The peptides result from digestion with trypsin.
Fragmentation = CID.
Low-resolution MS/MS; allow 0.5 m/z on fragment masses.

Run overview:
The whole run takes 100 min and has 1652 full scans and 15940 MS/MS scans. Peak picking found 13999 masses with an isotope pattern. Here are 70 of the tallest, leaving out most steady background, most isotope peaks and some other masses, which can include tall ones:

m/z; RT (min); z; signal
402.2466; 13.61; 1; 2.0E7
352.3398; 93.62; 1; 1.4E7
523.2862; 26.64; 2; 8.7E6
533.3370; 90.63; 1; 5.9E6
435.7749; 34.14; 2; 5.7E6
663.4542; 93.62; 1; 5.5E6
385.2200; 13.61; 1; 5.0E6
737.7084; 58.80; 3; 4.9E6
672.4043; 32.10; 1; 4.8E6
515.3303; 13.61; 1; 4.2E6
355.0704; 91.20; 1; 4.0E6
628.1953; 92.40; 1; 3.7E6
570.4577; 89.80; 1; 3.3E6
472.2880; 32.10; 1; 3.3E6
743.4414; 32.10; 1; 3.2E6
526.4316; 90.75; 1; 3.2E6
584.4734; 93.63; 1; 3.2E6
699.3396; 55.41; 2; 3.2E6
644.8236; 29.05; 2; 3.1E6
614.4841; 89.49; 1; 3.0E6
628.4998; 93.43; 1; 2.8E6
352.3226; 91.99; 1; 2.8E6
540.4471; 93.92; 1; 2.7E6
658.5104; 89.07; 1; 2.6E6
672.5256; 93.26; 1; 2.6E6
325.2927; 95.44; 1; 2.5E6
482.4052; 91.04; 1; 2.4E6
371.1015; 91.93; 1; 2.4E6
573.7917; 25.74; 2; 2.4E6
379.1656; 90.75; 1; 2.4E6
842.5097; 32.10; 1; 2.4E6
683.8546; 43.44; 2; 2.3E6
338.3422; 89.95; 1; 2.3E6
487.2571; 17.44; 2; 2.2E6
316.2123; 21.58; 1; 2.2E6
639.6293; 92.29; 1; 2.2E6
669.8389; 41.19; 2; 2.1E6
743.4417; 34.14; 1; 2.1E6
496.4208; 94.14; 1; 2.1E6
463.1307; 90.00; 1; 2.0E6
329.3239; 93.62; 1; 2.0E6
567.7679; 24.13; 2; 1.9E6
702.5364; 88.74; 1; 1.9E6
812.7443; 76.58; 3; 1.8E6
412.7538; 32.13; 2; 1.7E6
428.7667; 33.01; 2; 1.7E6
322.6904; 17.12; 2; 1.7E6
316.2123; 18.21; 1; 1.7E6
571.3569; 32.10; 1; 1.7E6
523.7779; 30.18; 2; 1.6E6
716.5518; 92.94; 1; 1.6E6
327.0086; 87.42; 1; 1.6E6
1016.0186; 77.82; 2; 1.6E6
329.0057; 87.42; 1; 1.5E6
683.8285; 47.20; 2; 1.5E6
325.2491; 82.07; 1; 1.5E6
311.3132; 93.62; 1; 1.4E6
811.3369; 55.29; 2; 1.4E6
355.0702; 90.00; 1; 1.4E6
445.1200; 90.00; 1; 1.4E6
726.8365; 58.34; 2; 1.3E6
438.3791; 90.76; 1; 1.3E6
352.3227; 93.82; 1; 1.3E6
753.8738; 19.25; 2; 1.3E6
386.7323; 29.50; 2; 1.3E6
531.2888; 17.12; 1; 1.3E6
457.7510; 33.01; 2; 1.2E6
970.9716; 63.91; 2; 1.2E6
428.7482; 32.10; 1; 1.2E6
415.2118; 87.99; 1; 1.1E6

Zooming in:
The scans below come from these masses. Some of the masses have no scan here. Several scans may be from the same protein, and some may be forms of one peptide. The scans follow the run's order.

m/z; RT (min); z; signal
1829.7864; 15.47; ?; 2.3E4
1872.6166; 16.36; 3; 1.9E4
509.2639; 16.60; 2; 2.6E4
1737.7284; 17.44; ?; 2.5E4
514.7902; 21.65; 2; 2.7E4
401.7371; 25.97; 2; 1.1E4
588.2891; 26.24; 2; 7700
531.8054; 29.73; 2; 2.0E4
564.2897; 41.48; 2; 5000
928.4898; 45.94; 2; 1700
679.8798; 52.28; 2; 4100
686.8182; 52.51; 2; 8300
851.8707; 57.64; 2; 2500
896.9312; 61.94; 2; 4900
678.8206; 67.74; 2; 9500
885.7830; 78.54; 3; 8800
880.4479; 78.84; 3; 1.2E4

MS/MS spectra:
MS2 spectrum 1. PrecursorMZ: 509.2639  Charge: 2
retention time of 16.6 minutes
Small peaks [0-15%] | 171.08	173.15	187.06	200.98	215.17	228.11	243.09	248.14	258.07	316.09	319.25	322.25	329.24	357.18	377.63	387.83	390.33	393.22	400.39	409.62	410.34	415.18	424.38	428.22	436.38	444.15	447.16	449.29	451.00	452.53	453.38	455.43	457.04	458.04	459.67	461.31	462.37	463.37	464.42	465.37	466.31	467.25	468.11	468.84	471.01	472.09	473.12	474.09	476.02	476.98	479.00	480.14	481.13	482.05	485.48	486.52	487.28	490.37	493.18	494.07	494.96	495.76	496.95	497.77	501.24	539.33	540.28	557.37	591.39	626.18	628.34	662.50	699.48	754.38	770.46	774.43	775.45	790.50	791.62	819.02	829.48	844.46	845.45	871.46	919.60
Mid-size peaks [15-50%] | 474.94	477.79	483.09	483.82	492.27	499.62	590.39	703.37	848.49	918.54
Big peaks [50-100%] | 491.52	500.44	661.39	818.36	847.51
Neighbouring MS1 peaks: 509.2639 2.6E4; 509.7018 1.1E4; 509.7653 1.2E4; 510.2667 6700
Best hit: VAGEAEAAATK (0.99)
Peak labels: 248.14 y2 +TK, 319.25 y3 +A, 390.33 y4 +A, 461.31 y5 +A, 590.39 y6 +E, 661.39 y7 +A, 790.50 y8 +E, 847.51 y9 +G, 918.54 y10 +A, 171.08 b2 +VA, 228.11 b3 +G, 357.18 b4 +E, 428.22 b5 +A, 557.37 b6 +E, 628.34 b7 +A, 699.48 b8 +A, 770.46 b9 +A, 871.46 b10 +T, 829.48 y9-H2O, 410.34 b5-H2O, 539.33 b6-H2O, 329.24 a4, 500.44 parent-H2O 2+, 591.39 y6 M+1, 662.50 y7 M+1, 791.62 y8 M+1, 848.49 y9 M+1, 919.60 y10 M+1

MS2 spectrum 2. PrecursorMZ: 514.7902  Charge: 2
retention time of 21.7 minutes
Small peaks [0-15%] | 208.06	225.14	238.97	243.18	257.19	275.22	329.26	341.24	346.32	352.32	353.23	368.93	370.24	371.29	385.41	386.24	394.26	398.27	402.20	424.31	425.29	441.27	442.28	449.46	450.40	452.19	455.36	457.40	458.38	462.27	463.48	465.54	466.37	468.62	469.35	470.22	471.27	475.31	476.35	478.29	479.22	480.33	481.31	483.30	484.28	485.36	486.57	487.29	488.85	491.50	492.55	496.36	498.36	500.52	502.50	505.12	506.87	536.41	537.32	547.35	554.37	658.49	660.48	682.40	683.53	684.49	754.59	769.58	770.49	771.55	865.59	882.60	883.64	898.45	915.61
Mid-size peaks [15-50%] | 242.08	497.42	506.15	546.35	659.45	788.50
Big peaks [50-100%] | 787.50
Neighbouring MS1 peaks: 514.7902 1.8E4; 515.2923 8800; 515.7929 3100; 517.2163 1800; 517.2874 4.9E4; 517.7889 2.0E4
Best hit: LQQLAEAQK (0.99)
Peak labels: 346.32 y3 +AQK, 475.31 y4 +E, 546.35 y5 +A, 659.45 y6 +L, 787.50 y7 +Q, 394.26 y7 2+, 242.08 b2 +LQ, 370.24 b3 +Q, 483.30 b4 +L, 554.37 b5 +A, 683.53 b6 +E, 754.59 b7 +A, 882.60 b8 +Q, 257.19 y2-H2O, 770.49 y7-NH3, 225.14 b2-NH3, 537.32 b5-NH3, 455.36 a4, 458.38 y8 2+ or y4-NH3, 506.15 parent-H2O 2+, 371.29 b3 M+1, 476.35 y4 M+1, 484.28 b4 M+1, 547.35 y5 M+1, 660.48 y6 M+1, 684.49 b6 M+1, 771.55 y7-NH3 M+1, 788.50 y7 M+1, 883.64 b8 M+1

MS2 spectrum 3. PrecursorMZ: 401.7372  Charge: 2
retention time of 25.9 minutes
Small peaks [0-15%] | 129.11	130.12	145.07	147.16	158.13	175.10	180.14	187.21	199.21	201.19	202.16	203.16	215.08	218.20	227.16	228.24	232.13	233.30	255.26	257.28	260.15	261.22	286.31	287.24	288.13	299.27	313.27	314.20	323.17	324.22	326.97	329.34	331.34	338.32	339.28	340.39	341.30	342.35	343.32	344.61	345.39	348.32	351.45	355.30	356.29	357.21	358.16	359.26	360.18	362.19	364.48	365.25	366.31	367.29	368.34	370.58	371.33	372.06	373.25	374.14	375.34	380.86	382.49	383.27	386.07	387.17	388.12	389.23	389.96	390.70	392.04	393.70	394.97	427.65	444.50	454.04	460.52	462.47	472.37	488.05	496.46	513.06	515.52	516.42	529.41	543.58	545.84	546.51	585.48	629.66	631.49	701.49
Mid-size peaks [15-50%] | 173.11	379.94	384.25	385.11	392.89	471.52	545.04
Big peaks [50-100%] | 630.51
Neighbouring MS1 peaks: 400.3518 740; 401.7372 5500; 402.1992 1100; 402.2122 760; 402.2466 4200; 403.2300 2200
Best hit: TADALIAK (0.99)
Peak labels: 147.16 y1 +K, 218.20 y2 +A, 331.34 y3 +I, 444.50 y4 +L, 515.52 y5 +A, 630.51 y6 +D, 701.49 y7 +A, 173.11 b2 +TA, 288.13 b3 +D, 359.26 b4 +A, 472.37 b5 +L, 145.07 a2, 392.89 parent-H2O 2+, 360.18 b4 M+1, 516.42 y5 M+1, 631.49 y6 M+1

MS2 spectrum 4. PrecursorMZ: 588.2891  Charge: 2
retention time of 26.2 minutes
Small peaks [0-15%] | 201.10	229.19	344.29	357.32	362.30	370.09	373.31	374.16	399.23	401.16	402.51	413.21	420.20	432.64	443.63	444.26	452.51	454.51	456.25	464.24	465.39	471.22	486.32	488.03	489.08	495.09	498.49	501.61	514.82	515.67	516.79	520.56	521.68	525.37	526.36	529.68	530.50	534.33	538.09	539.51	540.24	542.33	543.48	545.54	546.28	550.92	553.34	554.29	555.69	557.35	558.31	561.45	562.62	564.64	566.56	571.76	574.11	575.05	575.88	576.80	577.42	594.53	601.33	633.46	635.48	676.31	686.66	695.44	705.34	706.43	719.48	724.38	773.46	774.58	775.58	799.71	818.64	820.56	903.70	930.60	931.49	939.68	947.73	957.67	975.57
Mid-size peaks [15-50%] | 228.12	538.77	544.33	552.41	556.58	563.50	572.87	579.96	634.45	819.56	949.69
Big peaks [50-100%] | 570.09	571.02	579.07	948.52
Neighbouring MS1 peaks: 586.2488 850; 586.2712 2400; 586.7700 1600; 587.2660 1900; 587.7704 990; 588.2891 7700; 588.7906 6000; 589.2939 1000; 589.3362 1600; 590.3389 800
Best hit: VQENAAVDMAK (0.99)
Peak labels: 464.24 y4, 563.50 y5 +V, 634.45 y6 +A, 705.34 y7 +A, 819.56 y8 +N, 948.52 y9 +E, 538.77 y10 2+ +Q, 228.12 b2 +VQ, 357.32 b3 +E, 471.22 b4 +N, 542.33 b5 +A, 546.28 y5-NH3, 525.37 b5-NH3, 695.44 b7-NH3, 579.07 parent-H2O 2+, 465.39 y4 M+1, 635.48 y6 M+1, 706.43 y7 M+1, 820.56 y8 M+1, 949.69 y9 M+1

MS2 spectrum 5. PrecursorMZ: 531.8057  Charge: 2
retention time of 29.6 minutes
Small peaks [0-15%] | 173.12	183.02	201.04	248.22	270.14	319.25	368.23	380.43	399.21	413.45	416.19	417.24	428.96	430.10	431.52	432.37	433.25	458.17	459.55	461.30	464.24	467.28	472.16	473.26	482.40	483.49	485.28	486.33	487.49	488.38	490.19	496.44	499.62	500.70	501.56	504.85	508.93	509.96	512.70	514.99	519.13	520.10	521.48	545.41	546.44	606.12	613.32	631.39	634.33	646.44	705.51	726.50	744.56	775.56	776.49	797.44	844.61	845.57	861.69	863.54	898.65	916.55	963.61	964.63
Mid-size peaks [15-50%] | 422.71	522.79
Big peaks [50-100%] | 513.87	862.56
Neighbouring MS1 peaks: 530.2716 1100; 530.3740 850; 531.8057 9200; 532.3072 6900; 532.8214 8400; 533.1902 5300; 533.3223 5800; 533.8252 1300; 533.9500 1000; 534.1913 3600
Best hit: VTSETIIATK (0.99)
Peak labels: 319.25 y3 +ATK, 432.37 y4 +I, 545.41 y5 +I, 646.44 y6 +T, 775.56 y7 +E, 862.56 y8 +S, 963.61 y9 +T, 482.40 y9 2+, 201.04 b2 +VT, 417.24 b4 +SE, 631.39 b6 +TI, 744.56 b7 +I, 844.61 y8-H2O, 422.71 y8-H2O 2+, 183.02 b2-H2O, 613.32 b6-H2O, 726.50 b7-H2O, 173.12 a2, 522.79 parent-H2O 2+, 433.25 y4 M+1, 546.44 y5 M+1, 776.49 y7 M+1, 863.54 y8 M+1, 964.63 y9 M+1

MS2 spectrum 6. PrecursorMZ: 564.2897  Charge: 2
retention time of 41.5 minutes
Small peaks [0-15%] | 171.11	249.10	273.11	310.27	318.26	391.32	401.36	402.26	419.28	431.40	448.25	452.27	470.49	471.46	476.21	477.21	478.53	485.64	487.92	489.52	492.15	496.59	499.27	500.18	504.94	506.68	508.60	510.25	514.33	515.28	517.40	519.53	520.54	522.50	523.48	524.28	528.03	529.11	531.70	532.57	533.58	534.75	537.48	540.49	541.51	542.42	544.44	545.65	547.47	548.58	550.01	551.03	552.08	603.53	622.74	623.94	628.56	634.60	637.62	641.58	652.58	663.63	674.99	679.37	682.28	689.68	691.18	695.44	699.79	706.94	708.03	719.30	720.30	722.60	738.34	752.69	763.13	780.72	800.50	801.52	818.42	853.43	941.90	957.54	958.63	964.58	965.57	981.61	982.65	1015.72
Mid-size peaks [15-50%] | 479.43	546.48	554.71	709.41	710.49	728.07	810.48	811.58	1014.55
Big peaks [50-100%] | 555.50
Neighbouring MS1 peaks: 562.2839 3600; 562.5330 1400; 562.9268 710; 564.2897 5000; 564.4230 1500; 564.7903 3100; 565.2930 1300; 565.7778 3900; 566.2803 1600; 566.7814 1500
Best hit: LGFTGENVYK (0.99)
Peak labels: 310.27 y2 +YK, 652.58 y5 +ENV, 709.41 y6 +G, 810.48 y7 +T, 957.54 y8 +F, 479.43 y8 2+, 1014.55 y9 +G, 171.11 b2 +LG, 318.26 b3 +F, 419.28 b4 +T, 476.21 b5 +G, 818.42 b8 +ENV, 981.61 b9 +Y, 470.49 y8-H2O 2+, 401.36 b4-H2O, 800.50 b8-H2O, 801.52 b8-NH3, 964.58 b9-NH3, 555.50 parent-H2O 2+, 477.21 b5 M+1, 710.49 y6 M+1, 811.58 y7 M+1, 958.63 y8 M+1, 982.65 b9 M+1, 1015.72 y9 M+1

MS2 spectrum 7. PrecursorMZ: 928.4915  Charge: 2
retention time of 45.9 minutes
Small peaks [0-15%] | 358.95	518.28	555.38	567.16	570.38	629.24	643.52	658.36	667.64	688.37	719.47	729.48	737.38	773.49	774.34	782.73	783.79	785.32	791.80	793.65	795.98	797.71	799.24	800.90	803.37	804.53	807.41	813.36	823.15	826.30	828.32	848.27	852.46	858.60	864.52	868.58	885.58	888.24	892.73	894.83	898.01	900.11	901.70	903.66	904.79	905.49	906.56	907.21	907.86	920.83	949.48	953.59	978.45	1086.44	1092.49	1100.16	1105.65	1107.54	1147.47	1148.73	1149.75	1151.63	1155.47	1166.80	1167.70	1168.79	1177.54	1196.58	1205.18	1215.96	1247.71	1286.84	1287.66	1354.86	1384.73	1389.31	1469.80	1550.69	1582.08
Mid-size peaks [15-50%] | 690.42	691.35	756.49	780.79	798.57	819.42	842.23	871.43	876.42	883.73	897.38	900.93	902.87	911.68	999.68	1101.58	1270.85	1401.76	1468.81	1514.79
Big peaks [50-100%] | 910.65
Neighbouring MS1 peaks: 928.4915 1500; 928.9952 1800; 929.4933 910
Best hit: NVKLDADTPVISVDNKQ (0.99)
Peak labels: 690.42 y6, 803.37 y7 +I, 999.68 y9 +PV, 1286.84 y12 +ADT, 1401.76 y13 +D, 1514.79 y14 +L, 570.38 b5, 756.49 b7 +AD, 1166.80 b11, 885.58 y8-NH3, 1384.73 y13-NH3, 1148.73 b11-H2O, 1167.70 b11 M+1, 1287.66 y12 M+1

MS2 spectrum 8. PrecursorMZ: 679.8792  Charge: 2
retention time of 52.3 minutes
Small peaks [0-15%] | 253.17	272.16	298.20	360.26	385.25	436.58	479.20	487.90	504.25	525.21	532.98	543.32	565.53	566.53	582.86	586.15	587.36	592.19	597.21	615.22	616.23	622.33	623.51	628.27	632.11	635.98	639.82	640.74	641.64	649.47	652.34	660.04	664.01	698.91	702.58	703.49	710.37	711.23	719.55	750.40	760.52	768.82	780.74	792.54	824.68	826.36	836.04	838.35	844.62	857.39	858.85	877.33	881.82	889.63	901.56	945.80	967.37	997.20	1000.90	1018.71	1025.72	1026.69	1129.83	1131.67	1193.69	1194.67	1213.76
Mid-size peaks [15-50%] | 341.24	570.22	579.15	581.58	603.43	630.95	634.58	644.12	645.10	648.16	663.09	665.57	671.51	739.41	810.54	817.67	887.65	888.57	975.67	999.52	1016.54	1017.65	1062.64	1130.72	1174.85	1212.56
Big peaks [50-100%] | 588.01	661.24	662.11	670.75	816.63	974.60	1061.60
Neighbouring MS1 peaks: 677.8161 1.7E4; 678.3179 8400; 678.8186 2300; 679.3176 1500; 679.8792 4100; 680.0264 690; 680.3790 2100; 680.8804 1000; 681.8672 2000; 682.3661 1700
Best hit: LALSSANVDEVIK (0.99)
Peak labels: 603.43 y5, 702.58 y6 +V, 816.63 y7 +N, 887.65 y8 +A, 974.60 y9 +S, 1061.60 y10 +S, 1174.85 y11 +L, 588.01 y11 2+, 298.20 b3 +LAL, 385.25 b4 +S, 543.32 b6 +SA, 1194.67 b12-H2O, 670.75 parent-H2O 2+, 817.67 y7 M+1, 888.57 y8 M+1, 975.67 y9 M+1, 1062.64 y10 M+1

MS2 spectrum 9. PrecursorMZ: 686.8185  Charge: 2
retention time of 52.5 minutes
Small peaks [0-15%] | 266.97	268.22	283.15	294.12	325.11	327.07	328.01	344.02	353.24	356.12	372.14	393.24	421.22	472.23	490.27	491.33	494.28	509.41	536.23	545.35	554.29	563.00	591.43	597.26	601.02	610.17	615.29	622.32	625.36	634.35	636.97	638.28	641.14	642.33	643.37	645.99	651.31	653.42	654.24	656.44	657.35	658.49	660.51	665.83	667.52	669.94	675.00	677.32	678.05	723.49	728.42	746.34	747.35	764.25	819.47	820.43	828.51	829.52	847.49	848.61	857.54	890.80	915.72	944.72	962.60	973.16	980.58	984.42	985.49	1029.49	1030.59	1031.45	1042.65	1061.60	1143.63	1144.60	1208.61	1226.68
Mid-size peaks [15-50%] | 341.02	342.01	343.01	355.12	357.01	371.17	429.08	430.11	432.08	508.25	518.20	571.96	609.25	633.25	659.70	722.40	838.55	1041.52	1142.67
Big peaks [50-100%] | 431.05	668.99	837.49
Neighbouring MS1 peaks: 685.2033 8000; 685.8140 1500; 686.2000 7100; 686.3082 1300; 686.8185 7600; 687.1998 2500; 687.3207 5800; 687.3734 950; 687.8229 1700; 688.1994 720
Best hit: ETTGFDLTDVM(+15.99)K (0.99)
Peak labels: 294.12 y2 +M(+15.99)K, 393.24 y3 +V, 508.25 y4 +D, 609.25 y5 +T, 722.40 y6 +L, 837.49 y7 +D, 984.42 y8 +F, 1041.52 y9 +G, 1142.67 y10 +T, 571.96 y10 2+, 536.23 b5, 651.31 b6 +D, 980.58 b9 +LTD, 490.27 y4-H2O, 819.47 y7-H2O, 563.00 y10-H2O 2+, 371.17 b4-H2O, 518.20 b5-H2O, 633.25 b6-H2O, 746.34 b7-H2O, 847.49 b8-H2O, 1061.60 b10-H2O, 1208.61 b11-H2O, 372.14 b4-H2O M+1, 509.41 y4 M+1, 610.17 y5 M+1, 634.35 b6-H2O M+1, 723.49 y6 M+1, 747.35 b7-H2O M+1, 838.55 y7 M+1, 848.61 b8-H2O M+1, 985.49 y8 M+1, 1042.65 y9 M+1, 1143.63 y10 M+1

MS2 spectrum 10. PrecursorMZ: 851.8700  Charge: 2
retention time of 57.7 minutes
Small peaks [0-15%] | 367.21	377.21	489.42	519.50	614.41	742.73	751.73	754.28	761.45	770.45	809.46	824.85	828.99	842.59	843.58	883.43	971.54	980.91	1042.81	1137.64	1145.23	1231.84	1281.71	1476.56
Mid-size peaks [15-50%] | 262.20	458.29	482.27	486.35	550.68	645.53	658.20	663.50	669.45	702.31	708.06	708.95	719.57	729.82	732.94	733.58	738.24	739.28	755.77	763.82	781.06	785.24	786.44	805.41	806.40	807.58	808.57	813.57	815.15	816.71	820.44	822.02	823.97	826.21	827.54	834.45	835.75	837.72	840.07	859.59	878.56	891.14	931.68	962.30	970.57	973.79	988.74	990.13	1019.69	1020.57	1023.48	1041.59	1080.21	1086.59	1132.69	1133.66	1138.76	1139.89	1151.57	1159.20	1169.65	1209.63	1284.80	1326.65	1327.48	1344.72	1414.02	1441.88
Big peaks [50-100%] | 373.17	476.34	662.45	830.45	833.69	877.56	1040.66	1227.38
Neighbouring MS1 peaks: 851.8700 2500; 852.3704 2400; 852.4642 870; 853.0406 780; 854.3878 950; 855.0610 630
Best hit: AAFEDEYGSAWVDSR (0.99)
Peak labels: 377.21 y3 +DSR, 476.34 y4 +V, 662.45 y5 +W, 733.58 y6 +A, 820.44 y7 +S, 877.56 y8 +G, 1040.66 y9 +Y, 1169.65 y10 +E, 1284.80 y11 +D, 781.06 y13 2+ +FE, 816.71 y14 2+ +A, 826.21 b7, 883.43 b8 +G, 970.57 b9 +S, 1227.38 b11 +AW, 1326.65 b12 +V, 1441.88 b13 +D, 1209.63 b11-H2O, 262.20 y2 or a3, 1023.48 b10-H2O or y9-NH3, 878.56 y8 M+1, 1327.48 b12 M+1

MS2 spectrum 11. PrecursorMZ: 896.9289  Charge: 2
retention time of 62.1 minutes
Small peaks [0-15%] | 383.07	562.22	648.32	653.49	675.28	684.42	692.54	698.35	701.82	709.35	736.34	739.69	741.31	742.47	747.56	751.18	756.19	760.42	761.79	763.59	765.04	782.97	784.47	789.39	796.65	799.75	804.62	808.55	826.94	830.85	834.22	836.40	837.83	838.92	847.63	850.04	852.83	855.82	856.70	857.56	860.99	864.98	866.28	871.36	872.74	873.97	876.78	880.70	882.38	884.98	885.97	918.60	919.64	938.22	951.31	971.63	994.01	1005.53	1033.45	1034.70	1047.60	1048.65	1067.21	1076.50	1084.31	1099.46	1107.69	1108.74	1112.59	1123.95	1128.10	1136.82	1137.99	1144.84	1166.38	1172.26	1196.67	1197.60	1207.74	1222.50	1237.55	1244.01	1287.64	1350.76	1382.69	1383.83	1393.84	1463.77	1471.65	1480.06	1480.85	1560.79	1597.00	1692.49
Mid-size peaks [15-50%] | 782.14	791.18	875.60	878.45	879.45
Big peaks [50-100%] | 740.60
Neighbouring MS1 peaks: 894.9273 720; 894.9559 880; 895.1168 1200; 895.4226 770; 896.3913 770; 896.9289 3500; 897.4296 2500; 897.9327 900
Best hit: VLTPWYDGGNDDATLR (0.99)
Peak labels: 804.62 y7, 918.60 y9 +GG, 1033.45 y10 +D, 1196.67 y11 +Y, 1382.69 y12 +W, 1480.06 y13 +P, 740.60 y13 2+, 791.18 y14 2+ +T, 760.42 b6, 875.60 b7 +D, 782.14 y14-H2O 2+, 742.47 b6-H2O, 971.63 b9-H2O, 876.78 b7 M+1, 919.64 y9 M+1, 1197.60 y11 M+1, 1383.83 y12 M+1

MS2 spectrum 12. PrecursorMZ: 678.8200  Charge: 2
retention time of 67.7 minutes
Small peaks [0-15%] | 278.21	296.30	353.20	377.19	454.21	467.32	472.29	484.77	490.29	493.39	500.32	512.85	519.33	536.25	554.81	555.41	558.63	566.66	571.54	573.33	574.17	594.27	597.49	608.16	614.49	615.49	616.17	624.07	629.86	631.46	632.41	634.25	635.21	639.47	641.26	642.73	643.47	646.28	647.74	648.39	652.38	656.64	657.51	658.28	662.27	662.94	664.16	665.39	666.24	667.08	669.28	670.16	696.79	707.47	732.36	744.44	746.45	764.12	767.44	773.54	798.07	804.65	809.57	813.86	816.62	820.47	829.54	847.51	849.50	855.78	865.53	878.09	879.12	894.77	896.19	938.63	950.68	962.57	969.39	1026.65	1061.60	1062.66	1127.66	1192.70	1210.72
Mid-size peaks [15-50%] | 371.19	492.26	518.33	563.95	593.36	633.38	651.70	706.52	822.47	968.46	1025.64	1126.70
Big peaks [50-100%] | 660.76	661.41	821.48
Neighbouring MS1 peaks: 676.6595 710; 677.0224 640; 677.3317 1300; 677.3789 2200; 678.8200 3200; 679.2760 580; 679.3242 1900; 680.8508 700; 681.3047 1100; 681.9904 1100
Compared with scan 9, this peptide measures about 16.00 Da lighter. The peaks in common include that scan's b5. Moved by the same mass: scan 9's y2 to 278.21, y3 to 377.19, y4 to 492.26, y5 to 593.36, y6 to 706.52.
Best hit: ETTGFDLTDVMK (0.99)
Peak labels: 278.21 y2 +MK, 377.19 y3 +V, 492.26 y4 +D, 593.36 y5 +T, 706.52 y6 +L, 821.48 y7 +D, 968.46 y8 +F, 1025.64 y9 +G, 1126.70 y10 +T, 563.95 y10 2+, 536.25 b5, 865.53 b8 +DLT, 371.19 b4-H2O, 518.33 b5-H2O, 633.38 b6-H2O, 746.45 b7-H2O, 847.51 b8-H2O, 962.57 b9-H2O, 1061.60 b10-H2O, 1192.70 b11-H2O, 493.39 y4 M+1, 519.33 b5-H2O M+1, 594.27 y5 M+1, 634.25 b6-H2O M+1, 707.47 y6 M+1, 822.47 y7 M+1, 969.39 y8 M+1, 1026.65 y9 M+1, 1062.66 b10-H2O M+1, 1127.66 y10 M+1

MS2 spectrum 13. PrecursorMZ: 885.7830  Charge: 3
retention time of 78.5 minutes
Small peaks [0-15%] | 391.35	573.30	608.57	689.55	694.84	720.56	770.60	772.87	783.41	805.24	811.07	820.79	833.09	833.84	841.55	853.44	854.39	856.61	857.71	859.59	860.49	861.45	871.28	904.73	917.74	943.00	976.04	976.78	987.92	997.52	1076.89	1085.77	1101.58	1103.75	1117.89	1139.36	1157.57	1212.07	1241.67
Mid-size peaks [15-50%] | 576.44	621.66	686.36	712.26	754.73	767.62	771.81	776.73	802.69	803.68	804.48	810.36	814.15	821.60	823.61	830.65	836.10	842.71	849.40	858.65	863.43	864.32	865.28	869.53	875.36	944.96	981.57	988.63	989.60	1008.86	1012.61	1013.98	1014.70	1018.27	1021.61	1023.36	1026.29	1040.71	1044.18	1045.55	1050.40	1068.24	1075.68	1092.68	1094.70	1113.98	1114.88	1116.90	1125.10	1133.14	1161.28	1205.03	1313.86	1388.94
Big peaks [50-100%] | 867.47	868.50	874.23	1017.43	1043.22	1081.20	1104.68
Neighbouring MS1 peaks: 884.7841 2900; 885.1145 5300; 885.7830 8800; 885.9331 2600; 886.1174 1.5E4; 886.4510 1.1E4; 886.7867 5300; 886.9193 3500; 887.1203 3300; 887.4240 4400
Best hit: IAGNLGLDNLIM(+15.99)FYDANDIQLSTK (0.90)
Peak labels: 576.44 y5, 689.55 y6 +I, 989.60 y9 +AND, 981.57 b10, 1094.70 b11 +I, 1241.67 b12 +M(+15.99), 621.66 b12 2+, 776.73 b14 2+ +FY, 1040.71 b19 2+, 1161.28 b21 2+ +QL, 1104.68 y10 or b20 2+

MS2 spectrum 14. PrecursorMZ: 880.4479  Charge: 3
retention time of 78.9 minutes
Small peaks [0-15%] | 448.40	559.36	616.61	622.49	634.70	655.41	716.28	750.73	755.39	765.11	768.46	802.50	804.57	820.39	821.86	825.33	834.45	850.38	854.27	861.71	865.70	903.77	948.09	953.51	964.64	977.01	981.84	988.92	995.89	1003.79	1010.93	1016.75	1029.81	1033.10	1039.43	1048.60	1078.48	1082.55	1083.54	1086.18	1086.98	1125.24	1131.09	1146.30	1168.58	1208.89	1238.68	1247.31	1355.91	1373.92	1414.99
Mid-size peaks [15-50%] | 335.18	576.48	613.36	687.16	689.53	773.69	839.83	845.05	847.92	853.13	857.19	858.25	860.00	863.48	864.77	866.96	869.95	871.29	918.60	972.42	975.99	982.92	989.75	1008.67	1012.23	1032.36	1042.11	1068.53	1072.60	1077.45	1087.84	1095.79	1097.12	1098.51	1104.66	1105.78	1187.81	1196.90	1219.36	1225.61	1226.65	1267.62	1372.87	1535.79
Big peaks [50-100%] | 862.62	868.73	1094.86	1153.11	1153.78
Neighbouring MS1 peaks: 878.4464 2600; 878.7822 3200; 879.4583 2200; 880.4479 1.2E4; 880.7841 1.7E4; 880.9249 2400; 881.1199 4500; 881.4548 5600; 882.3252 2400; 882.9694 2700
Compared with scan 13, the neutral mass is about 16.01 Da lighter. The peaks in common include that scan's b10, b11, y5, y6 and y9. Shifted by that mass, divided by the ion's charge: that scan's b12 to 1225.61, b12 2+ to 613.36, b14 2+ to 768.46, b21 2+ to 1153.11.
Best hit: IAGNLGLDNLIMFYDANDIQLSTK (0.99)
Peak labels: 335.18 y3 +STK, 448.40 y4 +L, 576.48 y5 +Q, 689.53 y6 +I, 804.57 y7 +D, 918.60 y8 +N, 989.75 y9 +A, 1104.66 y10 +D, 1267.62 y11 +Y, 1414.99 y12 +F, 773.69 y13 2+ +M, 1086.18 y19 2+, 868.73 b9, 981.84 b10 +L, 1094.86 b11 +I, 1225.61 b12 +M, 613.36 b12 2+, 1372.87 b13 +F, 687.16 b13 2+, 1535.79 b14 +Y, 768.46 b14 2+, 861.71 b16 2+ +DA, 975.99 b18 2+ +ND, 1153.11 b21 2+ +IQL, 1196.90 b22 2+ +S, 1247.31 b23 2+ +T, 622.49 b7-NH3, 964.64 b10-NH3, 1095.79 b11 M+1, 1105.78 y10 M+1, 1226.65 b12 M+1, 1373.92 b13 M+1

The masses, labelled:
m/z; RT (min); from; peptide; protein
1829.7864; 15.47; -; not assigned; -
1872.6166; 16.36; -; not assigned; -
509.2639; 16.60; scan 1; VAGEAEAAATK; Flotillin (A0A1M5QHN4)
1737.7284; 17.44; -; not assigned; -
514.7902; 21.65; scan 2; LQQLAEAQK; Flotillin (A0A1M5QHN4)
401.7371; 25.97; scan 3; TADALIAK; Flotillin (A0A1M5QHN4)
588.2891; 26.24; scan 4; VQENAAVDMAK; Flotillin (A0A1M5QHN4)
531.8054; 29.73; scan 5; VTSETIIATK; Flotillin (A0A1M5QHN4)
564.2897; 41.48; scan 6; LGFTGENVYK; transketolase (A0A928GHA9)
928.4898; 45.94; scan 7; NVKLDADTPVISVDNKQ; Flotillin (A0A1M5QHN4)
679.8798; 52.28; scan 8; LALSSANVDEVIK; BREX system P-loop protein BrxC (A0A1M5WZ67)
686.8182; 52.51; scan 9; ETTGFDLTDVM(+15.99)K; Flotillin (A0A1M5QHN4)
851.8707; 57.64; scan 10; AAFEDEYGSAWVDSR; BREX system P-loop protein BrxC (A0A1M5WZ67)
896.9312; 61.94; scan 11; VLTPWYDGGNDDATLR; BREX system P-loop protein BrxC (A0A1M5WZ67)
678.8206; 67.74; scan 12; ETTGFDLTDVMK; Flotillin (A0A1M5QHN4)
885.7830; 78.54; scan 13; IAGNLGLDNLIM(+15.99)FYDANDIQLSTK; transketolase (A0A928GHA9)
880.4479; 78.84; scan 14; IAGNLGLDNLIMFYDANDIQLSTK; transketolase (A0A928GHA9)

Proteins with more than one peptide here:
- Scans 1, 2, 3, 4, 5, 7, 9 and 12: 7 peptides of Flotillin (SAMN02745229_00320, A0A1M5QHN4, Butyrivibrio fibrisolvens). These scans cover residues 152-162, 225-234, 275-282, 316-324, 358-368, 461-472 and 483-499 of its 499 residues.
- Scans 6, 13 and 14: 2 peptides of transketolase (E7102_10530, A0A928GHA9, Xylanibacter ruminicola). These scans cover residues 167-190 and 654-663 of its 670 residues.
- Scans 8, 10 and 11: 3 peptides of BREX system P-loop protein BrxC (SAMN02745229_01197, A0A1M5WZ67, Butyrivibrio fibrisolvens). These scans cover residues 185-199, 327-339 and 622-637 of its 1206 residues.